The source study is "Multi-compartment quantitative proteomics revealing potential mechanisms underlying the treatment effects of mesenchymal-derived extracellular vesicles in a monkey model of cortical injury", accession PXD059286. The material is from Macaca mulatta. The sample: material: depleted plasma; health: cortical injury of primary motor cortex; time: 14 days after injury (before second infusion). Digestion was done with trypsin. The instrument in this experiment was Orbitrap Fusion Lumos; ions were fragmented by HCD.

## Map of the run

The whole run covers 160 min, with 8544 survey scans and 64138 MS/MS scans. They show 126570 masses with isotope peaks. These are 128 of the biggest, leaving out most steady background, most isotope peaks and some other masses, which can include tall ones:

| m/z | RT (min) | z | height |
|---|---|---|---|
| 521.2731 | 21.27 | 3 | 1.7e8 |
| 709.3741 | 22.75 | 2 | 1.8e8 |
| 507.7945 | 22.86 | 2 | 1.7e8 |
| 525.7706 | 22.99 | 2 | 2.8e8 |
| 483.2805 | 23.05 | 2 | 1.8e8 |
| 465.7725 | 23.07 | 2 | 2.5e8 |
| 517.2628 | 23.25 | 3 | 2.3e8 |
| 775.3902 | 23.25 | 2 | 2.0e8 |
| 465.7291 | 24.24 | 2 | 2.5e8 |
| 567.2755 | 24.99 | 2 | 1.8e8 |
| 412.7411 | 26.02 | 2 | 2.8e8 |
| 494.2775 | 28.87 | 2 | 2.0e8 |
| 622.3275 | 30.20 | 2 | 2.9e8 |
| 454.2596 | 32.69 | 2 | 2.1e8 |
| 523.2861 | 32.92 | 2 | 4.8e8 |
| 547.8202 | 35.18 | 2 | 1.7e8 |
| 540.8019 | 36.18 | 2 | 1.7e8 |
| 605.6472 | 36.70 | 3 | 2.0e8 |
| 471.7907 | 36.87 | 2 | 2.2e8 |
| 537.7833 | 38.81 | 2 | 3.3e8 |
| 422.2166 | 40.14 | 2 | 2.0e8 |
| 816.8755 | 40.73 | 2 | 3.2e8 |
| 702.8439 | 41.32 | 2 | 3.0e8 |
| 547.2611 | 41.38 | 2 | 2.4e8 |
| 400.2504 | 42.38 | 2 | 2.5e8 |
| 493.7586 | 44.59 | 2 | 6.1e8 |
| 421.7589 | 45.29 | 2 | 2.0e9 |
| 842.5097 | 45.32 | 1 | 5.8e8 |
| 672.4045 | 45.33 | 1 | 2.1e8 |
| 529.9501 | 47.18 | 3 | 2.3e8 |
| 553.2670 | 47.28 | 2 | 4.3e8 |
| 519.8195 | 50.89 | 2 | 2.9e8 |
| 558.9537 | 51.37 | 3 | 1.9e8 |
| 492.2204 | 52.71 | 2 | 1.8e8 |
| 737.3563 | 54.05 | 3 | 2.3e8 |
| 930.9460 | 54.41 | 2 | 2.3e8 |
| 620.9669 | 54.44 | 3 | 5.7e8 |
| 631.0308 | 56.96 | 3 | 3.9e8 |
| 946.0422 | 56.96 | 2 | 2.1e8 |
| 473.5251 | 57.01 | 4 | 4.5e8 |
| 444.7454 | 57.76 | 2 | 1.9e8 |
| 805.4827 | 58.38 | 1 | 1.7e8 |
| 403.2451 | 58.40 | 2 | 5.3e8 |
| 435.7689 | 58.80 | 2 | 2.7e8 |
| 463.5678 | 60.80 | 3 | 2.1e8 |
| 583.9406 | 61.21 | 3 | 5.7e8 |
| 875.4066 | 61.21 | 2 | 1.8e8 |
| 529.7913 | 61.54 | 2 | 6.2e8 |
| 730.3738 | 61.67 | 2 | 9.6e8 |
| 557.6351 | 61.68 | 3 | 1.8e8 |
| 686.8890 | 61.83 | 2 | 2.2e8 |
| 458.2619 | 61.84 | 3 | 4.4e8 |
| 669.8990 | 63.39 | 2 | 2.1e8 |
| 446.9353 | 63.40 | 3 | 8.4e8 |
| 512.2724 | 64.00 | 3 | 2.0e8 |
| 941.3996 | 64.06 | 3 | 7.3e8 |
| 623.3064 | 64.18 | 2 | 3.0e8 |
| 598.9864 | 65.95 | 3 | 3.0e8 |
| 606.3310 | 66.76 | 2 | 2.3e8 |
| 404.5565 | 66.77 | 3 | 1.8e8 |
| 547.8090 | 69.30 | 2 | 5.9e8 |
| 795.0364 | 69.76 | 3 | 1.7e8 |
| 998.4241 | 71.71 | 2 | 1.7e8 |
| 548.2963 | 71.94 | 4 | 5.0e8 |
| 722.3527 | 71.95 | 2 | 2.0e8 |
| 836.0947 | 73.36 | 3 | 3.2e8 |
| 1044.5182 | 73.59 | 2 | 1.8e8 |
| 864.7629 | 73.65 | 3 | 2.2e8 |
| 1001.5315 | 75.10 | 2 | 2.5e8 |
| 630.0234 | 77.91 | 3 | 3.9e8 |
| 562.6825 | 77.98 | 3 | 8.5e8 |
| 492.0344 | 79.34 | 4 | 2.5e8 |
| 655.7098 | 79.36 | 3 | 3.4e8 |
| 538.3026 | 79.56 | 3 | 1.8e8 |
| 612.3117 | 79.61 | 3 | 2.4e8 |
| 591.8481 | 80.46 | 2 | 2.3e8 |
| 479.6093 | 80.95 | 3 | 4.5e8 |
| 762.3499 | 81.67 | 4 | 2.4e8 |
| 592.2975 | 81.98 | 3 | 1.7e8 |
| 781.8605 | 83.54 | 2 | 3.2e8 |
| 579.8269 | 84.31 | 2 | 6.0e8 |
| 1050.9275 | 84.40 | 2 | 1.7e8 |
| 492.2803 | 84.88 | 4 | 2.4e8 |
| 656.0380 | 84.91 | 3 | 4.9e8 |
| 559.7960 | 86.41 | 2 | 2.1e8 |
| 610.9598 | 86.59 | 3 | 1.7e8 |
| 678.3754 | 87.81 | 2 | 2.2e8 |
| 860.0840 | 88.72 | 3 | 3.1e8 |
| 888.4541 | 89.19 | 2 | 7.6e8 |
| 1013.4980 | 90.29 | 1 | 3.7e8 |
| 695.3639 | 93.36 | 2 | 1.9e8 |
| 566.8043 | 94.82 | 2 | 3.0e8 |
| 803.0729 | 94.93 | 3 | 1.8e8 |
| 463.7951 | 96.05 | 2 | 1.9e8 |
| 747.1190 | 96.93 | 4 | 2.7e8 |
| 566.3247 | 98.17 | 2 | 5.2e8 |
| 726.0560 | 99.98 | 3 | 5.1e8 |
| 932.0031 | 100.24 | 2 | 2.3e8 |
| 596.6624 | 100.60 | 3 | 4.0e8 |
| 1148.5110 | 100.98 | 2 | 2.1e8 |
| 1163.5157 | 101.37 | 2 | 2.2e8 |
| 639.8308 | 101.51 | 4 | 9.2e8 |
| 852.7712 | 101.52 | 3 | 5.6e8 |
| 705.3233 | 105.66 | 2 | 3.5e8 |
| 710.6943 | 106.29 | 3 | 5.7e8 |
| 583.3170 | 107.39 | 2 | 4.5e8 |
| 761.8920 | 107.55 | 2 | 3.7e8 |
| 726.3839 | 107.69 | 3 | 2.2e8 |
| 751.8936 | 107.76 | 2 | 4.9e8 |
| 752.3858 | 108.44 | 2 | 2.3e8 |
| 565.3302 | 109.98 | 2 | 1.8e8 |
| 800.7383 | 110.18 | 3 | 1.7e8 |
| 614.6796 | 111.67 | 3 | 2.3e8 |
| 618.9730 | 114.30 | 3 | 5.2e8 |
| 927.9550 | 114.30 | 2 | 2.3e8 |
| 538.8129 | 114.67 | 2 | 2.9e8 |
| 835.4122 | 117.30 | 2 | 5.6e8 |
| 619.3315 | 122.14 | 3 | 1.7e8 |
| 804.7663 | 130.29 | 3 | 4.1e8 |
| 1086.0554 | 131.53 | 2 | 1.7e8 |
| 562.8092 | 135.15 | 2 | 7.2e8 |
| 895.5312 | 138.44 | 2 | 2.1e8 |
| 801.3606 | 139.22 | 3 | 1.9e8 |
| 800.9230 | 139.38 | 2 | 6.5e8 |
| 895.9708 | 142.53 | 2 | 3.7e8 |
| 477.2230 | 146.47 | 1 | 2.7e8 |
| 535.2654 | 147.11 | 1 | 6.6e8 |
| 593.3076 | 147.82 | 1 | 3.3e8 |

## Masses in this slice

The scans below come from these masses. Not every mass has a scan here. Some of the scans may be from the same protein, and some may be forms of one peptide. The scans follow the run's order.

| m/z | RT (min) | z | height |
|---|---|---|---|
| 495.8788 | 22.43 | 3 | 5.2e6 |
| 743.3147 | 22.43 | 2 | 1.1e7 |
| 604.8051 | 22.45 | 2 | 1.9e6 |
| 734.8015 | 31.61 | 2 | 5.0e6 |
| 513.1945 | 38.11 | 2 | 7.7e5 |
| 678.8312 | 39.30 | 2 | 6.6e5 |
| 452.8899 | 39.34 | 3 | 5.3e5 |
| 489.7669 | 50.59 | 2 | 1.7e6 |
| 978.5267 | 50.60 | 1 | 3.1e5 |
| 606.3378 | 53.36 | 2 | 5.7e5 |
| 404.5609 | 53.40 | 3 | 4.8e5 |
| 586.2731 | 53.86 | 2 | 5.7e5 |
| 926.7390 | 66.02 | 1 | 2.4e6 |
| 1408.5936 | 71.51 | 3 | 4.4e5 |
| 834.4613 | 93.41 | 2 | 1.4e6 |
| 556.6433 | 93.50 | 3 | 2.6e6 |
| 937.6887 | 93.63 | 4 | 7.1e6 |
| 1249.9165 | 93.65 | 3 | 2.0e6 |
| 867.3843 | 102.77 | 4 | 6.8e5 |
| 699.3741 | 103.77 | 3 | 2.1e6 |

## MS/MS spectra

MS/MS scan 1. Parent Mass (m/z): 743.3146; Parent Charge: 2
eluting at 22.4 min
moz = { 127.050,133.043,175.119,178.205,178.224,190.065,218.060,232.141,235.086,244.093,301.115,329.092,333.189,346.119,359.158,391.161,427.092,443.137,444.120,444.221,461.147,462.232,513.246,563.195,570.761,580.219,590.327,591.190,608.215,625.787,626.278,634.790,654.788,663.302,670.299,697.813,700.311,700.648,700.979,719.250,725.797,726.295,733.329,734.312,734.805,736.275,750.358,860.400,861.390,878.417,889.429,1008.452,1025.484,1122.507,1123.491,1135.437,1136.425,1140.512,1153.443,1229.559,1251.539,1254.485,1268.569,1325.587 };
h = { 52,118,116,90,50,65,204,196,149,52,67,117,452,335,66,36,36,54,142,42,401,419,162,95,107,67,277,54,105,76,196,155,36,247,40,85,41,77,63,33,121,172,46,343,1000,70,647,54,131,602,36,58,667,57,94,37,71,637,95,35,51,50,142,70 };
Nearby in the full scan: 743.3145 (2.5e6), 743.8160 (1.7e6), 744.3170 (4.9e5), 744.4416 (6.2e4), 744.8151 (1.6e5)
Likeliest peptide: C(cam)GQDFQC(cam)KETGR
ID confidence: 99%
Fragment annotation: 734.805 -> prec-NH3²⁺, 1025.484 -> y8, 750.358 -> y6, 1140.512 -> y9, 878.417 -> y7, 333.189 -> y3, 462.232 -> y4, 461.147 -> b4, 734.312 -> prec-H2O²⁺, 346.119 -> b3, 590.327 -> y5, 663.302 -> y11²⁺, 218.060 -> b2, 626.278 -> y10-NH3²⁺, 232.141 -> y2, 513.246 -> y8²⁺, 634.790 -> y10²⁺, 1268.569 -> y10, 444.120 -> b4-NH3, 861.390 -> y7-NH3, 133.043 -> a1, 329.092 -> b3-NH3, 175.119 -> y1, 570.761 -> y9²⁺, 608.215 -> b5, 1153.443 -> b9, 1123.491 -> y9-NH3, 625.787 -> y10-H2O²⁺, 1136.425 -> b9-NH3, 1325.587 -> y11, 736.275 -> b6, 301.115 -> internal GQD, 580.219 -> a5, 190.065 -> a2, 1008.452 -> y8-NH3, 1122.507 -> y9-H2O, 591.190 -> b5-NH3, 860.400 -> y7-H2O, 443.137 -> b4-H2O, 244.093 -> internal QD, 1251.539 -> y10-NH3, 1254.485 -> b10, 733.329 -> y6-NH3, 444.221 -> y4-H2O, 1135.437 -> b9-H2O, 654.788 -> y11-NH3²⁺, 391.161 -> internal QDF, 719.250 -> b6-NH3

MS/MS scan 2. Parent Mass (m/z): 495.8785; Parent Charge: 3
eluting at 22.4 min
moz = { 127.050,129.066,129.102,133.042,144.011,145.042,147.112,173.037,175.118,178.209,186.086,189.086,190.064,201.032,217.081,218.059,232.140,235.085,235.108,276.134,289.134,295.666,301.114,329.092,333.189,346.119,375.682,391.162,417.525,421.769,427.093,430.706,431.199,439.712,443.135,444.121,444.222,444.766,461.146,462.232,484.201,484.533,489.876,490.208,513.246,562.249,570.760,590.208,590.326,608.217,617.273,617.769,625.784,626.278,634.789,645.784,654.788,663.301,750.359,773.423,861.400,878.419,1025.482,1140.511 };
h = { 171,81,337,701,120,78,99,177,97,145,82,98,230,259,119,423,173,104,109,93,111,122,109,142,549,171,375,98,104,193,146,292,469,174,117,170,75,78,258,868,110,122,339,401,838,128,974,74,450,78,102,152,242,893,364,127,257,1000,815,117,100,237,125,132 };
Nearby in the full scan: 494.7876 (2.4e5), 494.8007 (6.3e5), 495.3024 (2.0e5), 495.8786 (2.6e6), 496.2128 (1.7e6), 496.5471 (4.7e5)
Same neutral mass as scan 1, at another charge and at about the same time. The peaks in common include that scan's y6, y7, y8, y8²⁺, y9, y9²⁺, y10²⁺ and y11²⁺.
Likeliest peptide: C(cam)GQDFQC(cam)KETGR
ID confidence: 99%
Fragment annotation: 663.301 -> y11²⁺, 570.760 -> y9²⁺, 626.278 -> y10-NH3²⁺, 462.232 -> y4, 513.246 -> y8²⁺, 750.359 -> y6, 133.042 -> a1, 333.189 -> y3, 431.199 -> y7-NH3²⁺, 590.326 -> y5, 218.059 -> b2, 490.208 -> prec-NH3³⁺, 375.682 -> y6²⁺, 634.789 -> y10²⁺, 489.876 -> prec-H2O³⁺, 430.706 -> y7-H2O²⁺, 461.146 -> b4, 654.788 -> y11-NH3²⁺, 625.784 -> y10-H2O²⁺, 878.419 -> y7, 190.064 -> a2, 439.712 -> y7²⁺, 232.140 -> y2, 346.119 -> b3, 444.121 -> b4-NH3, 329.092 -> b3-NH3, 1140.511 -> y9, 562.249 -> y9-NH3²⁺, 1025.482 -> y8, 295.666 -> y5²⁺, 443.135 -> b4-H2O, 289.134 -> internal C(cam)K, 301.114 -> internal GQD, 391.162 -> internal QDF, 175.118 -> y1, 276.134 -> internal FQ, 186.086 -> internal GQ, 608.217 -> b5, 444.222 -> y4-H2O, 590.208 -> b5-H2O

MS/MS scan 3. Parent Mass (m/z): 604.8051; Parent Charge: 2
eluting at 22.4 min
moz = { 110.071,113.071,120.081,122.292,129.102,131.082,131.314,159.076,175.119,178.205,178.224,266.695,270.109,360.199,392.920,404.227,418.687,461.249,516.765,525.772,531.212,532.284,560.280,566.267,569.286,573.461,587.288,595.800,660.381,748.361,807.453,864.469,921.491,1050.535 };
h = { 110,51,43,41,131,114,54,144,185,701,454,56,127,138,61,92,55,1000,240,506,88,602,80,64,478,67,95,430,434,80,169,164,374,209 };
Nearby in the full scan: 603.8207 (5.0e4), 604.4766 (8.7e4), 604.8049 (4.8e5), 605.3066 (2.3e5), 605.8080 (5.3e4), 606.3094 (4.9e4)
Likeliest peptide: ASEPNHVELGR
ID confidence: 75%
Fragment annotation: 461.249 -> y8²⁺, 525.772 -> y9²⁺, 569.286 -> y10²⁺, 595.800 -> prec-H2O²⁺, 921.491 -> y8, 516.765 -> y9-H2O²⁺, 1050.535 -> y9, 175.119 -> y1, 159.076 -> b2, 270.109 -> b3-H2O, 131.082 -> a2, 110.071 -> H immonium, 560.280 -> y10-H2O²⁺

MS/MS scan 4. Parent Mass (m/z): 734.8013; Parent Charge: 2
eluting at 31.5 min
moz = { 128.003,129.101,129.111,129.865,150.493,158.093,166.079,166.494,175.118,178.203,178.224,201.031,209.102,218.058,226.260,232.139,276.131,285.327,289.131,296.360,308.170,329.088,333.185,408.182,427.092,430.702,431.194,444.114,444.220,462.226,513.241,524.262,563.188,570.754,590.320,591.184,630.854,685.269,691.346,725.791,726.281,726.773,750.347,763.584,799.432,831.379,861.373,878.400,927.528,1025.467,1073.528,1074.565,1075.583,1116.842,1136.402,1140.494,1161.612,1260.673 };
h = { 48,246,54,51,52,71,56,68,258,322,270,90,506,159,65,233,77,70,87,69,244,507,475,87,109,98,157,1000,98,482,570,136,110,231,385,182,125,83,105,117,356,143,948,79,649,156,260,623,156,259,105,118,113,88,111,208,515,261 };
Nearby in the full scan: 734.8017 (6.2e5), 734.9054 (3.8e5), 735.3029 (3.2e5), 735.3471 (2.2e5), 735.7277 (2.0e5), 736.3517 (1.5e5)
Compared with scan 2, the neutral mass is about 17.03 Da lighter. Recurring here: scan 2's y4, y5, y6, y7, y8, y8²⁺, y9 and y9²⁺. Moved by the same mass: scan 2's b3 to 329.088, b4 to 444.114, b5 to 591.184.
Likeliest peptide: C(cam)GQ(-nh3)DFQC(cam)KETGR
ID confidence: 75%
Fragment annotation: 444.114 -> b4, 750.347 -> y6, 878.400 -> y7, 513.241 -> y8²⁺, 329.088 -> b3, 462.226 -> y4, 333.185 -> y3, 590.320 -> y5, 726.281 -> prec-NH3²⁺, 861.373 -> y7-NH3, 1025.467 -> y8, 175.118 -> y1, 232.139 -> y2, 570.754 -> y9²⁺, 1140.494 -> y9, 591.184 -> b5, 218.058 -> b2, 431.194 -> y7-NH3²⁺, 725.791 -> prec-H2O²⁺, 1136.402 -> b9, 563.188 -> a5, 427.092 -> b4-NH3, 444.220 -> y4-H2O, 430.702 -> y7-H2O²⁺, 289.131 -> internal C(cam)K, 276.131 -> internal FQ, 158.093 -> y1-NH3, 129.111 -> R immonium

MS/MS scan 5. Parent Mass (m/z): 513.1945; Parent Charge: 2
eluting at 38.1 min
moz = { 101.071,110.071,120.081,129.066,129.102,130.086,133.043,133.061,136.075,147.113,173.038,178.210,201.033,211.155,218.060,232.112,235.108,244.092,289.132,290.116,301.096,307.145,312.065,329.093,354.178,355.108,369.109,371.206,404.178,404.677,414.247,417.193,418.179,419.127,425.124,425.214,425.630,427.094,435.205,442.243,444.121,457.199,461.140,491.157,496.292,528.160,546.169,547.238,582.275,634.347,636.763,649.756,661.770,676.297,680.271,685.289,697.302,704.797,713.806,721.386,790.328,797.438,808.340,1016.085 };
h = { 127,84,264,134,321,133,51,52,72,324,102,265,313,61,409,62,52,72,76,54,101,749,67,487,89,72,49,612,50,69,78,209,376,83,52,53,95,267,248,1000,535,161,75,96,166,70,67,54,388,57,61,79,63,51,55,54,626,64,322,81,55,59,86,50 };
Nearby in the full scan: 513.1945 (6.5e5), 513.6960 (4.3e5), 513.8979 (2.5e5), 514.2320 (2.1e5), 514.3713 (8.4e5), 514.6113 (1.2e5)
Likeliest peptide: C(cam)GQ(-nh3)DFQC(cam)K
ID confidence: 75%
Fragment annotation: 307.145 -> y2, 697.302 -> y5, 444.121 -> b4, 329.093 -> b3, 218.060 -> b2, 582.275 -> y4, 418.179 -> y3-NH3, 147.113 -> y1, 129.102 -> y1-H2O, 427.094 -> b4-NH3, 120.081 -> F immonium, 435.205 -> y3, 417.193 -> y3-H2O, 130.086 -> y1-NH3, 101.071 -> Q immonium, 301.096 -> a3, 808.340 -> y6, 289.132 -> y2-H2O, 312.065 -> b3-NH3, 790.328 -> y6-H2O, 680.271 -> y5-NH3, 290.116 -> y2-NH3, 133.043 -> a1

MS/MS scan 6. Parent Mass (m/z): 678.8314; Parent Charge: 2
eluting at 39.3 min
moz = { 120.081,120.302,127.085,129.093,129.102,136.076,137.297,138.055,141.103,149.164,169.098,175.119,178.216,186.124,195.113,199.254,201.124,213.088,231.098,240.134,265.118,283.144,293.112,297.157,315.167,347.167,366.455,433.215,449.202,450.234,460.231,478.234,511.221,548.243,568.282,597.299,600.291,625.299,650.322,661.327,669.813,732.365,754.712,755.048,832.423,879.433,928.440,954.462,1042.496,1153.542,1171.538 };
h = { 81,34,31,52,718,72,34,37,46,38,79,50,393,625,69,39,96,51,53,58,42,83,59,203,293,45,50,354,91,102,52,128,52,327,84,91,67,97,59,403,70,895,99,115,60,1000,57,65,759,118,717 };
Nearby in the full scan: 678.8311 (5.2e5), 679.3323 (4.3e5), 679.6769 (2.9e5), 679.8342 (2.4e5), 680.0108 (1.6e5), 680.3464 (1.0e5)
Likeliest peptide: GKEYFAIDNSGR
ID confidence: 99%
Fragment annotation: 879.433 -> y8, 732.365 -> y7, 1042.496 -> y9, 1171.538 -> y10, 186.124 -> b2, 661.327 -> y6, 433.215 -> y4, 548.243 -> y5, 315.167 -> b3, 297.157 -> b3-H2O, 478.234 -> b4, 450.234 -> a4, 625.299 -> b5, 597.299 -> a5, 120.081 -> F immonium, 169.098 -> b2-NH3, 136.076 -> Y immonium, 650.322 -> y11²⁺, 293.112 -> internal EY, 511.221 -> internal EYFA, 175.119 -> y1, 265.118 -> internal EY-CO

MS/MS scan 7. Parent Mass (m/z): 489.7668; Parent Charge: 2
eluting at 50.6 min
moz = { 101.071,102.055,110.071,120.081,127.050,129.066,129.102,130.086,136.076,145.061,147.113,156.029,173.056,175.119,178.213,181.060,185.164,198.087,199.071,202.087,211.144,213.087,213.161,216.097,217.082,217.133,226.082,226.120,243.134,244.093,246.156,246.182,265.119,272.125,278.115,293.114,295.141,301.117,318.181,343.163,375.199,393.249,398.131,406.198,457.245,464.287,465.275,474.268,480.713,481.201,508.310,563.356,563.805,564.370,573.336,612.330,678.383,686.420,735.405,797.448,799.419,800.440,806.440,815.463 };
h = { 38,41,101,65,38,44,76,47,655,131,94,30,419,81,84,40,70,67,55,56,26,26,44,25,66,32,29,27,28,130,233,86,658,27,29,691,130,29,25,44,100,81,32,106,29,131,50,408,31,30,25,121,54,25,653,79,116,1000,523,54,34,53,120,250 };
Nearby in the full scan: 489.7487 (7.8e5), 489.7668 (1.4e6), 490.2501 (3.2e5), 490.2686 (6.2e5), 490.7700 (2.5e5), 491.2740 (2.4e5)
Likeliest peptide: YEIVVEAR
ID confidence: 99%
Fragment annotation: 686.420 -> y6, 293.114 -> b2, 265.119 -> a2, 136.076 -> Y immonium, 573.336 -> y5, 474.268 -> y4, 815.463 -> y7, 246.156 -> y2, 406.198 -> b3, 375.199 -> y3, 175.119 -> y1, 185.164 -> internal IV-CO, 797.448 -> y7-H2O, 213.161 -> internal IV, 102.055 -> E immonium, 457.245 -> y4-NH3, 243.134 -> internal EI

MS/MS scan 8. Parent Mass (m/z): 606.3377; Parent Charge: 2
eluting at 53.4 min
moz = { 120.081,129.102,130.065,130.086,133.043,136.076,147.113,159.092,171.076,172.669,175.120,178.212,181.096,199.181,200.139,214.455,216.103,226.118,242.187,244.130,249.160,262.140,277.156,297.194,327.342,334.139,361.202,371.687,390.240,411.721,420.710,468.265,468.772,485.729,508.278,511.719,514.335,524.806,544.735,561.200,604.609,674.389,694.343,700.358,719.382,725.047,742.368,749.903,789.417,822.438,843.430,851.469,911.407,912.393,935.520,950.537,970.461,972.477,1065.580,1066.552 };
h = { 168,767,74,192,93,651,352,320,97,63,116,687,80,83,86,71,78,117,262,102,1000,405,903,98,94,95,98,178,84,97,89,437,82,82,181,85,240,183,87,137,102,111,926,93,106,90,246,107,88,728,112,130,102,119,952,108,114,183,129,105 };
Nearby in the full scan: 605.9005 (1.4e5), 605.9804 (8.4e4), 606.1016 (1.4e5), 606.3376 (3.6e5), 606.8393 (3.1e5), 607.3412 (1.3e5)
Likeliest peptide: YLLKGEFVDK
ID confidence: 99%
Fragment annotation: 249.160 -> a2, 935.520 -> y8, 694.343 -> y6, 277.156 -> b2, 129.102 -> y1-H2O, 822.438 -> y7, 136.076 -> Y immonium, 468.265 -> y8²⁺, 262.140 -> y2, 147.113 -> y1, 242.187 -> internal LK, 130.086 -> y1-NH3, 524.806 -> y9²⁺, 508.278 -> y4, 120.081 -> F immonium, 851.469 -> b7, 950.537 -> b8, 244.130 -> y2-H2O, 411.721 -> y7²⁺, 334.139 -> internal GEF, 390.240 -> b3

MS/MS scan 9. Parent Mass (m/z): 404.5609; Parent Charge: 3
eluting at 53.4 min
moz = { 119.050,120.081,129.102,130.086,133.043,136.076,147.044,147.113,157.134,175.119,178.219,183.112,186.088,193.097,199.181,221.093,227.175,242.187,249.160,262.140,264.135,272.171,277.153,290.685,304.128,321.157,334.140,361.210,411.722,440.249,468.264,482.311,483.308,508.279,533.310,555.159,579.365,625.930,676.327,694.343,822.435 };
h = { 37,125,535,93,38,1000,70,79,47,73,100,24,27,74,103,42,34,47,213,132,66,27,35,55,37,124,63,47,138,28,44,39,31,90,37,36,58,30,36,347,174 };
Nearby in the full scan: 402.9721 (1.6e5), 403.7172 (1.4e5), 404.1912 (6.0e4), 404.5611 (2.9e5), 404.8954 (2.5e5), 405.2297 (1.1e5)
Same neutral mass as scan 8, at another charge and at about the same time. The peaks in common include that scan's b2, y1, y2, y4, y6, y7, y7²⁺ and y8²⁺.
Likeliest peptide: YLLKGEFVDK
ID confidence: 99%
Fragment annotation: 136.076 -> Y immonium, 129.102 -> y1-H2O, 694.343 -> y6, 249.160 -> a2, 822.435 -> y7, 411.722 -> y7²⁺, 262.140 -> y2, 120.081 -> F immonium, 199.181 -> internal LL-CO, 130.086 -> y1-NH3, 508.279 -> y4, 147.113 -> y1, 334.140 -> internal GEF, 242.187 -> internal LK, 361.210 -> y3, 468.264 -> y8²⁺, 676.327 -> y6-H2O, 277.153 -> b2, 227.175 -> internal LL

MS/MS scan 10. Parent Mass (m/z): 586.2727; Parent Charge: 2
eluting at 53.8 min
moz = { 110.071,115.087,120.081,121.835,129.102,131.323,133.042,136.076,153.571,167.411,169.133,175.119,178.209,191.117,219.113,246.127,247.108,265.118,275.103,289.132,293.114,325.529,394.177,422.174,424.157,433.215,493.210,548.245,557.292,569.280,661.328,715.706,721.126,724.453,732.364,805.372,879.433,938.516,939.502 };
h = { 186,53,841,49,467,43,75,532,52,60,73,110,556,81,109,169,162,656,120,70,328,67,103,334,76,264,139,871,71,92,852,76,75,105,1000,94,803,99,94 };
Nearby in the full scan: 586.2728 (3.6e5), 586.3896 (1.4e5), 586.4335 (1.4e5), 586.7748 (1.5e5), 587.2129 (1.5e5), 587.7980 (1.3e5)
Compared with scan 6, the neutral mass is about 185.12 Da lighter. Recurring here: scan 6's y1, y4, y5, y6, y7 and y8. Moved by the same mass: scan 6's b4 to 293.114 (b2 here).
Likeliest peptide: EYFAIDNSGR
ID confidence: 99%
Fragment annotation: 732.364 -> y7, 548.245 -> y5, 661.328 -> y6, 120.081 -> F immonium, 879.433 -> y8, 265.118 -> a2, 136.076 -> Y immonium, 422.174 -> b3-H2O, 293.114 -> b2, 433.215 -> y4, 493.210 -> b4-H2O, 275.103 -> b2-H2O, 175.119 -> y1, 219.113 -> internal FA, 191.117 -> internal FA-CO

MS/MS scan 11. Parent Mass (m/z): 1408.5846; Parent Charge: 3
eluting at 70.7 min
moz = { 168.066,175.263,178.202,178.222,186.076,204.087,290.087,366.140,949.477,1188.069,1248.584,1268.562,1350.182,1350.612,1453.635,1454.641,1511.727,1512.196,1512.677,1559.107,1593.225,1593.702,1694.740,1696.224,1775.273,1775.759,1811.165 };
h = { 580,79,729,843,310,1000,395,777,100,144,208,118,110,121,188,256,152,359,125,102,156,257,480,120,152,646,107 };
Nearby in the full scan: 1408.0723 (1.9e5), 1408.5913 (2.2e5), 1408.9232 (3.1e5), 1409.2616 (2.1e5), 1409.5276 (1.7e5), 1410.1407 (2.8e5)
Likeliest peptide: not identified

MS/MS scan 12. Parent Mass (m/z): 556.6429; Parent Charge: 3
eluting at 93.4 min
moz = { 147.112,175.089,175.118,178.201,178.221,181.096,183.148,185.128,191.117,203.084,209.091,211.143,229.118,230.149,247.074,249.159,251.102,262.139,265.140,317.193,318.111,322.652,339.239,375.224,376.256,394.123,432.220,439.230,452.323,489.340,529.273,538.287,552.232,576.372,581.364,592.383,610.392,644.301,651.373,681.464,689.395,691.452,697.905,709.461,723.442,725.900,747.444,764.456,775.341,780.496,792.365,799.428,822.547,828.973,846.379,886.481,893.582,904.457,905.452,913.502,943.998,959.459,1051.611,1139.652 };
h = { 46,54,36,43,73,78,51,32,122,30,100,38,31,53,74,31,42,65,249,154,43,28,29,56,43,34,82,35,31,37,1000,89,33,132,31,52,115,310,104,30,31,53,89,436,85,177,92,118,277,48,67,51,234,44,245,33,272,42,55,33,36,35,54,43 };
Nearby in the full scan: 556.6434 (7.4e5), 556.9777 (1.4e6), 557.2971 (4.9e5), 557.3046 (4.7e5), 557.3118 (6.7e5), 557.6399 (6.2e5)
Likeliest peptide: KPLIGTVLAMDPDAAR
ID confidence: 99%
Fragment annotation: 529.273 -> y5, 709.461 -> b7, 644.301 -> y6, 775.341 -> y7, 893.582 -> b9, 265.140 -> y5²⁺, 846.379 -> y8, 822.547 -> b8, 317.193 -> y3, 610.392 -> b6, 432.220 -> y4, 247.074 -> internal MD, 175.089 -> internal AM-CO, 691.452 -> b7-H2O, 592.383 -> b6-H2O, 183.148 -> internal PL-CO, 1139.652 -> b11, 318.111 -> internal AMD, 211.143 -> internal PL, 175.118 -> y1, 959.459 -> y9, 185.128 -> internal LA, 452.323 -> b4, 581.364 -> internal PLIGTV, 681.464 -> a7, 203.084 -> internal AM, 339.239 -> b3, 322.652 -> y6²⁺
Further peaks fit a co-eluting peptide: AFSDRNTLIIYLDK, charge 3, m/z 556.97; its peaks: 147.112 -> y1, 262.139 -> y2, 375.224 -> y3, 538.287 -> y4, 651.373 -> y5, 764.456 -> y6, 792.365 -> b7, 905.452 -> b8

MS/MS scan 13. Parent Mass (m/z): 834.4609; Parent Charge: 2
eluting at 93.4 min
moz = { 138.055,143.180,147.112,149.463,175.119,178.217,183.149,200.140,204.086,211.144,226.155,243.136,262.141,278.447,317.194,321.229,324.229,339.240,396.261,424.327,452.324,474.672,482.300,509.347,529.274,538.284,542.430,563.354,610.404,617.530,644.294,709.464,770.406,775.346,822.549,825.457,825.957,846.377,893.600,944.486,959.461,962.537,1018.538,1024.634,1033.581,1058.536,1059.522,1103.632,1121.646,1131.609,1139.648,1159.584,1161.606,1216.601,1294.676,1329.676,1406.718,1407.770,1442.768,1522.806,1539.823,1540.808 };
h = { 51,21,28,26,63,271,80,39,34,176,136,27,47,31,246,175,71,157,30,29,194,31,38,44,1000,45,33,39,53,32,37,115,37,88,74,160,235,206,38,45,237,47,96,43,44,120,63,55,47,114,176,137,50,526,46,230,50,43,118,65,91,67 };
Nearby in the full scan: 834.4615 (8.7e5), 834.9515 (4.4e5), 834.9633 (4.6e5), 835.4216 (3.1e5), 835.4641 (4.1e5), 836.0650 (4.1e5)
The same neutral mass as scan 12, at another charge and at about the same time. Recurring here: that scan's b11, y1, y3, y5, y6, y7, y8 and y9.
Likeliest peptide: KPLIGTVLAMDPDAAR
ID confidence: 99%
Fragment annotation: 529.274 -> y5, 1216.601 -> y12, 317.194 -> y3, 959.461 -> y9, 825.957 -> prec-NH3²⁺, 1329.676 -> y13, 846.377 -> y8, 452.324 -> b4, 211.144 -> internal PL, 1139.648 -> b11, 321.229 -> b3-H2O, 825.457 -> prec-H2O²⁺, 339.240 -> b3, 1159.584 -> y11, 226.155 -> b2, 1058.536 -> y10, 1442.768 -> y14, 709.464 -> b7, 1539.823 -> y15, 775.346 -> y7, 183.149 -> internal PL-CO, 822.549 -> b8, 324.229 -> internal PLI, 1522.806 -> y15-NH3, 175.119 -> y1, 610.404 -> b6, 1121.646 -> b11-H2O, 509.347 -> b5, 1024.634 -> b10, 482.300 -> internal PLIGT, 770.406 -> y15²⁺, 644.294 -> y6, 424.327 -> a4
Further peaks fit a co-eluting peptide: AFSDRNTLIIYLDK, charge 2, m/z 834.95; its peaks: 147.112 -> y1, 262.141 -> y2, 538.284 -> y4, 1018.538 -> b9, 1294.676 -> b11, 1407.770 -> b12

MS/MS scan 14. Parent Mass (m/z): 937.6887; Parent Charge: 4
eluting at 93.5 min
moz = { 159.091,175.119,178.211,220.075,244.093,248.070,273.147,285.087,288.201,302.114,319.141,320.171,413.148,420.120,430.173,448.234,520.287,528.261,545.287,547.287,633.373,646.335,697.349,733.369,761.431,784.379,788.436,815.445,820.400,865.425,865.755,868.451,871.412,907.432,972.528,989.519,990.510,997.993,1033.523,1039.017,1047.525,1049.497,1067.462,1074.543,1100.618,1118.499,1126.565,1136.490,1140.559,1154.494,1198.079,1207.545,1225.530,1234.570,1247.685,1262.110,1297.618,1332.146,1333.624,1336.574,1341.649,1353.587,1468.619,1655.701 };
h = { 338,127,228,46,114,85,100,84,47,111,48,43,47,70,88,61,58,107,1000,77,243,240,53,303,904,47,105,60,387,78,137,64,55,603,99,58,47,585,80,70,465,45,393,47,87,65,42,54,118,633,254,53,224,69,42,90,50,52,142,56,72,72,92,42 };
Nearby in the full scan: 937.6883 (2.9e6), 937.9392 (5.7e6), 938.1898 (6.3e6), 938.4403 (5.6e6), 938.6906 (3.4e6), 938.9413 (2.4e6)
Likeliest peptide: YRSLLQPNKFGGTIC(cam)SGDVWDQASC(cam)SSSTPC(cam)IR
ID confidence: 99%
Fragment annotation: 545.287 -> y4, 761.431 -> b6, 1154.494 -> y10, 907.432 -> y8, 997.993 -> b18²⁺, 1047.525 -> b19²⁺, 1067.462 -> y9, 820.400 -> y7, 159.091 -> W immonium, 733.369 -> y6, 1198.079 -> b21²⁺, 633.373 -> b5, 646.335 -> y5, 1225.530 -> y11, 865.755 -> b23³⁺ isotope, 175.119 -> y1, 1140.559 -> b20²⁺, 244.093 -> internal DQ, 302.114 -> internal WD, 528.261 -> y4-NH3, 788.436 -> b14²⁺, 273.147 -> y4²⁺, 972.528 -> b8, 1468.619 -> y13, 1262.110 -> b22²⁺, 430.173 -> internal WDQ, 1100.618 -> b9, 248.070 -> internal C(cam)S, 865.425 -> b23³⁺, 1353.587 -> y12, 420.120 -> internal C(cam)SGD, 1039.017 -> b19-NH3²⁺, 868.451 -> b15²⁺, 448.234 -> y3, 520.287 -> b4, 1336.574 -> y12-NH3, 1136.490 -> y10-H2O, 1332.146 -> b24-H2O²⁺, 1297.618 -> b23²⁺, 288.201 -> y2, 220.075 -> internal C(cam)S-CO, 320.171 -> b2, 1247.685 -> b10

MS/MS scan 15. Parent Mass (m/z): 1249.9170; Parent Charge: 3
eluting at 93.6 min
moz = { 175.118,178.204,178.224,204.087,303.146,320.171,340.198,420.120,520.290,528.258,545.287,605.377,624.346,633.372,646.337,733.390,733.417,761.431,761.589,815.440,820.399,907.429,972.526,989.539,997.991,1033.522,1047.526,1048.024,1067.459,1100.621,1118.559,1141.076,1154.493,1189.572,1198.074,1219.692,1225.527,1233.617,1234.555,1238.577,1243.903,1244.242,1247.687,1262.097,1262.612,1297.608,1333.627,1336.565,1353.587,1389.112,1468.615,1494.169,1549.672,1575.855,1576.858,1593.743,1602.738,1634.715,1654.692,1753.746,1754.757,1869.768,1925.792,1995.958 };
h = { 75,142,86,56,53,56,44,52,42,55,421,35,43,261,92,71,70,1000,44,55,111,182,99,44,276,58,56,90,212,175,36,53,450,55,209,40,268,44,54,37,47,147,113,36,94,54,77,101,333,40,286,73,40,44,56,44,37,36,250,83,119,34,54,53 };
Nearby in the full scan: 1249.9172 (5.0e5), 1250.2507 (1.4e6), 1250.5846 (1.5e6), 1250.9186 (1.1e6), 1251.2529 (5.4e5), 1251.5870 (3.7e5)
The same neutral mass as scan 14, at another charge and at about the same time. Shared peaks include scan 14's y5, y7, y8, y9, y10, y11, y12 and y13.
Likeliest peptide: YRSLLQPNKFGGTIC(cam)SGDVWDQASC(cam)SSSTPC(cam)IR
ID confidence: 99%
Fragment annotation: 761.431 -> b6, 1154.493 -> y10, 545.287 -> y4, 1353.587 -> y12, 1468.615 -> y13, 997.991 -> b18²⁺, 1225.527 -> y11, 633.372 -> b5, 1654.692 -> y14, 1067.459 -> y9, 1198.074 -> b21²⁺, 907.429 -> y8, 1100.621 -> b9, 1244.242 -> prec-NH3³⁺, 1754.757 -> y15 isotope, 1247.687 -> b10, 820.399 -> y7, 1336.565 -> y12-NH3, 972.526 -> b8, 646.337 -> y5, 1048.024 -> b19²⁺ isotope, 1753.746 -> y15, 175.118 -> y1, 1494.169 -> y27²⁺, 320.171 -> b2, 1047.526 -> b19²⁺, 1576.858 -> b14 isotope, 528.258 -> y4-NH3, 1189.572 -> b21-NH3²⁺, 1925.792 -> y17, 303.146 -> b2-NH3, 420.120 -> internal C(cam)SGD, 1243.903 -> prec-H2O³⁺, 340.198 -> internal PNK, 1575.855 -> b14, 624.346 -> b10²⁺, 520.290 -> b4, 1549.672 -> y28-NH3²⁺, 1219.692 -> a10, 1262.097 -> b22²⁺, 605.377 -> a5

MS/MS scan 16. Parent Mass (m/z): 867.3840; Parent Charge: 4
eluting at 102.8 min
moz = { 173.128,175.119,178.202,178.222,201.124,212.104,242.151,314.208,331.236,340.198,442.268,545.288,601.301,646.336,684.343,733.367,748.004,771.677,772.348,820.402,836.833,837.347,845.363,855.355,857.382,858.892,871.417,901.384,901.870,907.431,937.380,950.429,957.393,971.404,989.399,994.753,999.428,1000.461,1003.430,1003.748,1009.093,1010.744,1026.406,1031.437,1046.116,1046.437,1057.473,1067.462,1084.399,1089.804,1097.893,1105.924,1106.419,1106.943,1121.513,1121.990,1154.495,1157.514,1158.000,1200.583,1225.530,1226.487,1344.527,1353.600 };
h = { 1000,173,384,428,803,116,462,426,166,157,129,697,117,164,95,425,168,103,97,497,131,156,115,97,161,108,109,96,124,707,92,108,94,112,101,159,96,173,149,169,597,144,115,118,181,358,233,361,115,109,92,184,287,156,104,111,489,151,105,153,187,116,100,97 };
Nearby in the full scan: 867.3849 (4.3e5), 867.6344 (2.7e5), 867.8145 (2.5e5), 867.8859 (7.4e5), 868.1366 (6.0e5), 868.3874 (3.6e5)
Relative to scan 14, this peptide measures about 281.22 Da lighter. Recurring here: scan 14's y5, y6, y7, y8, y9, y10, y11 and y12. Moved by the same mass, divided by the ion's charge: scan 14's b18²⁺ to 857.382 (b16²⁺ here), b21²⁺ to 1057.473 (b19²⁺ here), b22²⁺ to 1121.513 (b20²⁺ here).
Likeliest peptide: SLLQPNKFGGTIC(cam)SGDVWDQASC(cam)SSSTPC(cam)IR with a calcium ion in place of two protons (+37.947 Da) (unlocalised)
ID confidence: 90%
Fragment annotation: 173.128 -> a2, 201.124 -> b2, 907.431 -> y8, 545.288 -> y4, 1009.093 -> y27³⁺, 820.402 -> y7, 1154.495 -> y10, 242.151 -> internal LQ, 314.208 -> b3, 733.367 -> y6, 1067.462 -> y9, 1106.419 -> y19²⁺ isotope, 1057.473 -> b19²⁺, 1225.530 -> y11, 1105.924 -> y19²⁺, 175.119 -> y1, 646.336 -> y5, 857.382 -> b16²⁺, 340.198 -> internal PNK, 442.268 -> b4, 212.104 -> internal PN, 1121.513 -> b20²⁺, 1353.600 -> y12

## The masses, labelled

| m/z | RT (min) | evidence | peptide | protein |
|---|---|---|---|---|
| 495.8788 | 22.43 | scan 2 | C(cam)GQDFQC(cam)KETGR | C8A |
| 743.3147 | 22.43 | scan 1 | C(cam)GQDFQC(cam)KETGR | C8A |
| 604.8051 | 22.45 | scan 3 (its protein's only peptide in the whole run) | ASEPNHVELGR (uncertain) | VPS18, if the peptide is right (rests on one peptide) |
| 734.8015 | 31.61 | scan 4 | C(cam)GQ(-nh3)DFQC(cam)KETGR (uncertain) | C8A, if the peptide is right |
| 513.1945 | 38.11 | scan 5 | C(cam)GQ(-nh3)DFQC(cam)K (uncertain) | C8A, if the peptide is right |
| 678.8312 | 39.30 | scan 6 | GKEYFAIDNSGR | CDH5 |
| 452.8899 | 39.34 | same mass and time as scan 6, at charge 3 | GKEYFAIDNSGR | CDH5 |
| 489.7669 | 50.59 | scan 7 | YEIVVEAR | CDH5 |
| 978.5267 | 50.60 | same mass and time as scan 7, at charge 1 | YEIVVEAR | CDH5 |
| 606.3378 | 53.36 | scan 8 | YLLKGEFVDK | CDH5 |
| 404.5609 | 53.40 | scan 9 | YLLKGEFVDK | CDH5 |
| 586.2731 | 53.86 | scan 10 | EYFAIDNSGR | CDH5 |
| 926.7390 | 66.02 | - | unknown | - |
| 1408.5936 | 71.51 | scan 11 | unknown | - |
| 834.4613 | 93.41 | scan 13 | KPLIGTVLAMDPDAAR | CDH5 |
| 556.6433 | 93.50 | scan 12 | KPLIGTVLAMDPDAAR | CDH5 |
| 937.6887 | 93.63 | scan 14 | YRSLLQPNKFGGTIC(cam)SGDVWDQASC(cam)SSSTPC(cam)IR | C8A |
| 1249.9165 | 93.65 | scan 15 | YRSLLQPNKFGGTIC(cam)SGDVWDQASC(cam)SSSTPC(cam)IR | C8A |
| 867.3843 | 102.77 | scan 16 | SLLQPNKFGGTIC(cam)SGDVWDQASC(cam)SSSTPC(cam)IR, carrying a calcium ion in place of two protons (+37.947 Da) at an undetermined site | C8A |
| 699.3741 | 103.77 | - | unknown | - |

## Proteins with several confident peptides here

- Scans 1, 2, 14, 15 and 16: 3 peptides of Complement C8 alpha chain (C8A, F6U5Q9). These scans cover residues 60-92 and 96-107 of its 584 residues. Scans 4 and 5 may belong here too.
- Scans 6, 7, 8, 9, 10, 12 and 13: 5 peptides of Cadherin-5 (CDH5, F6RFA8). These scans cover residues 83-92, 197-208, 224-231 and 388-403 of its 785 residues.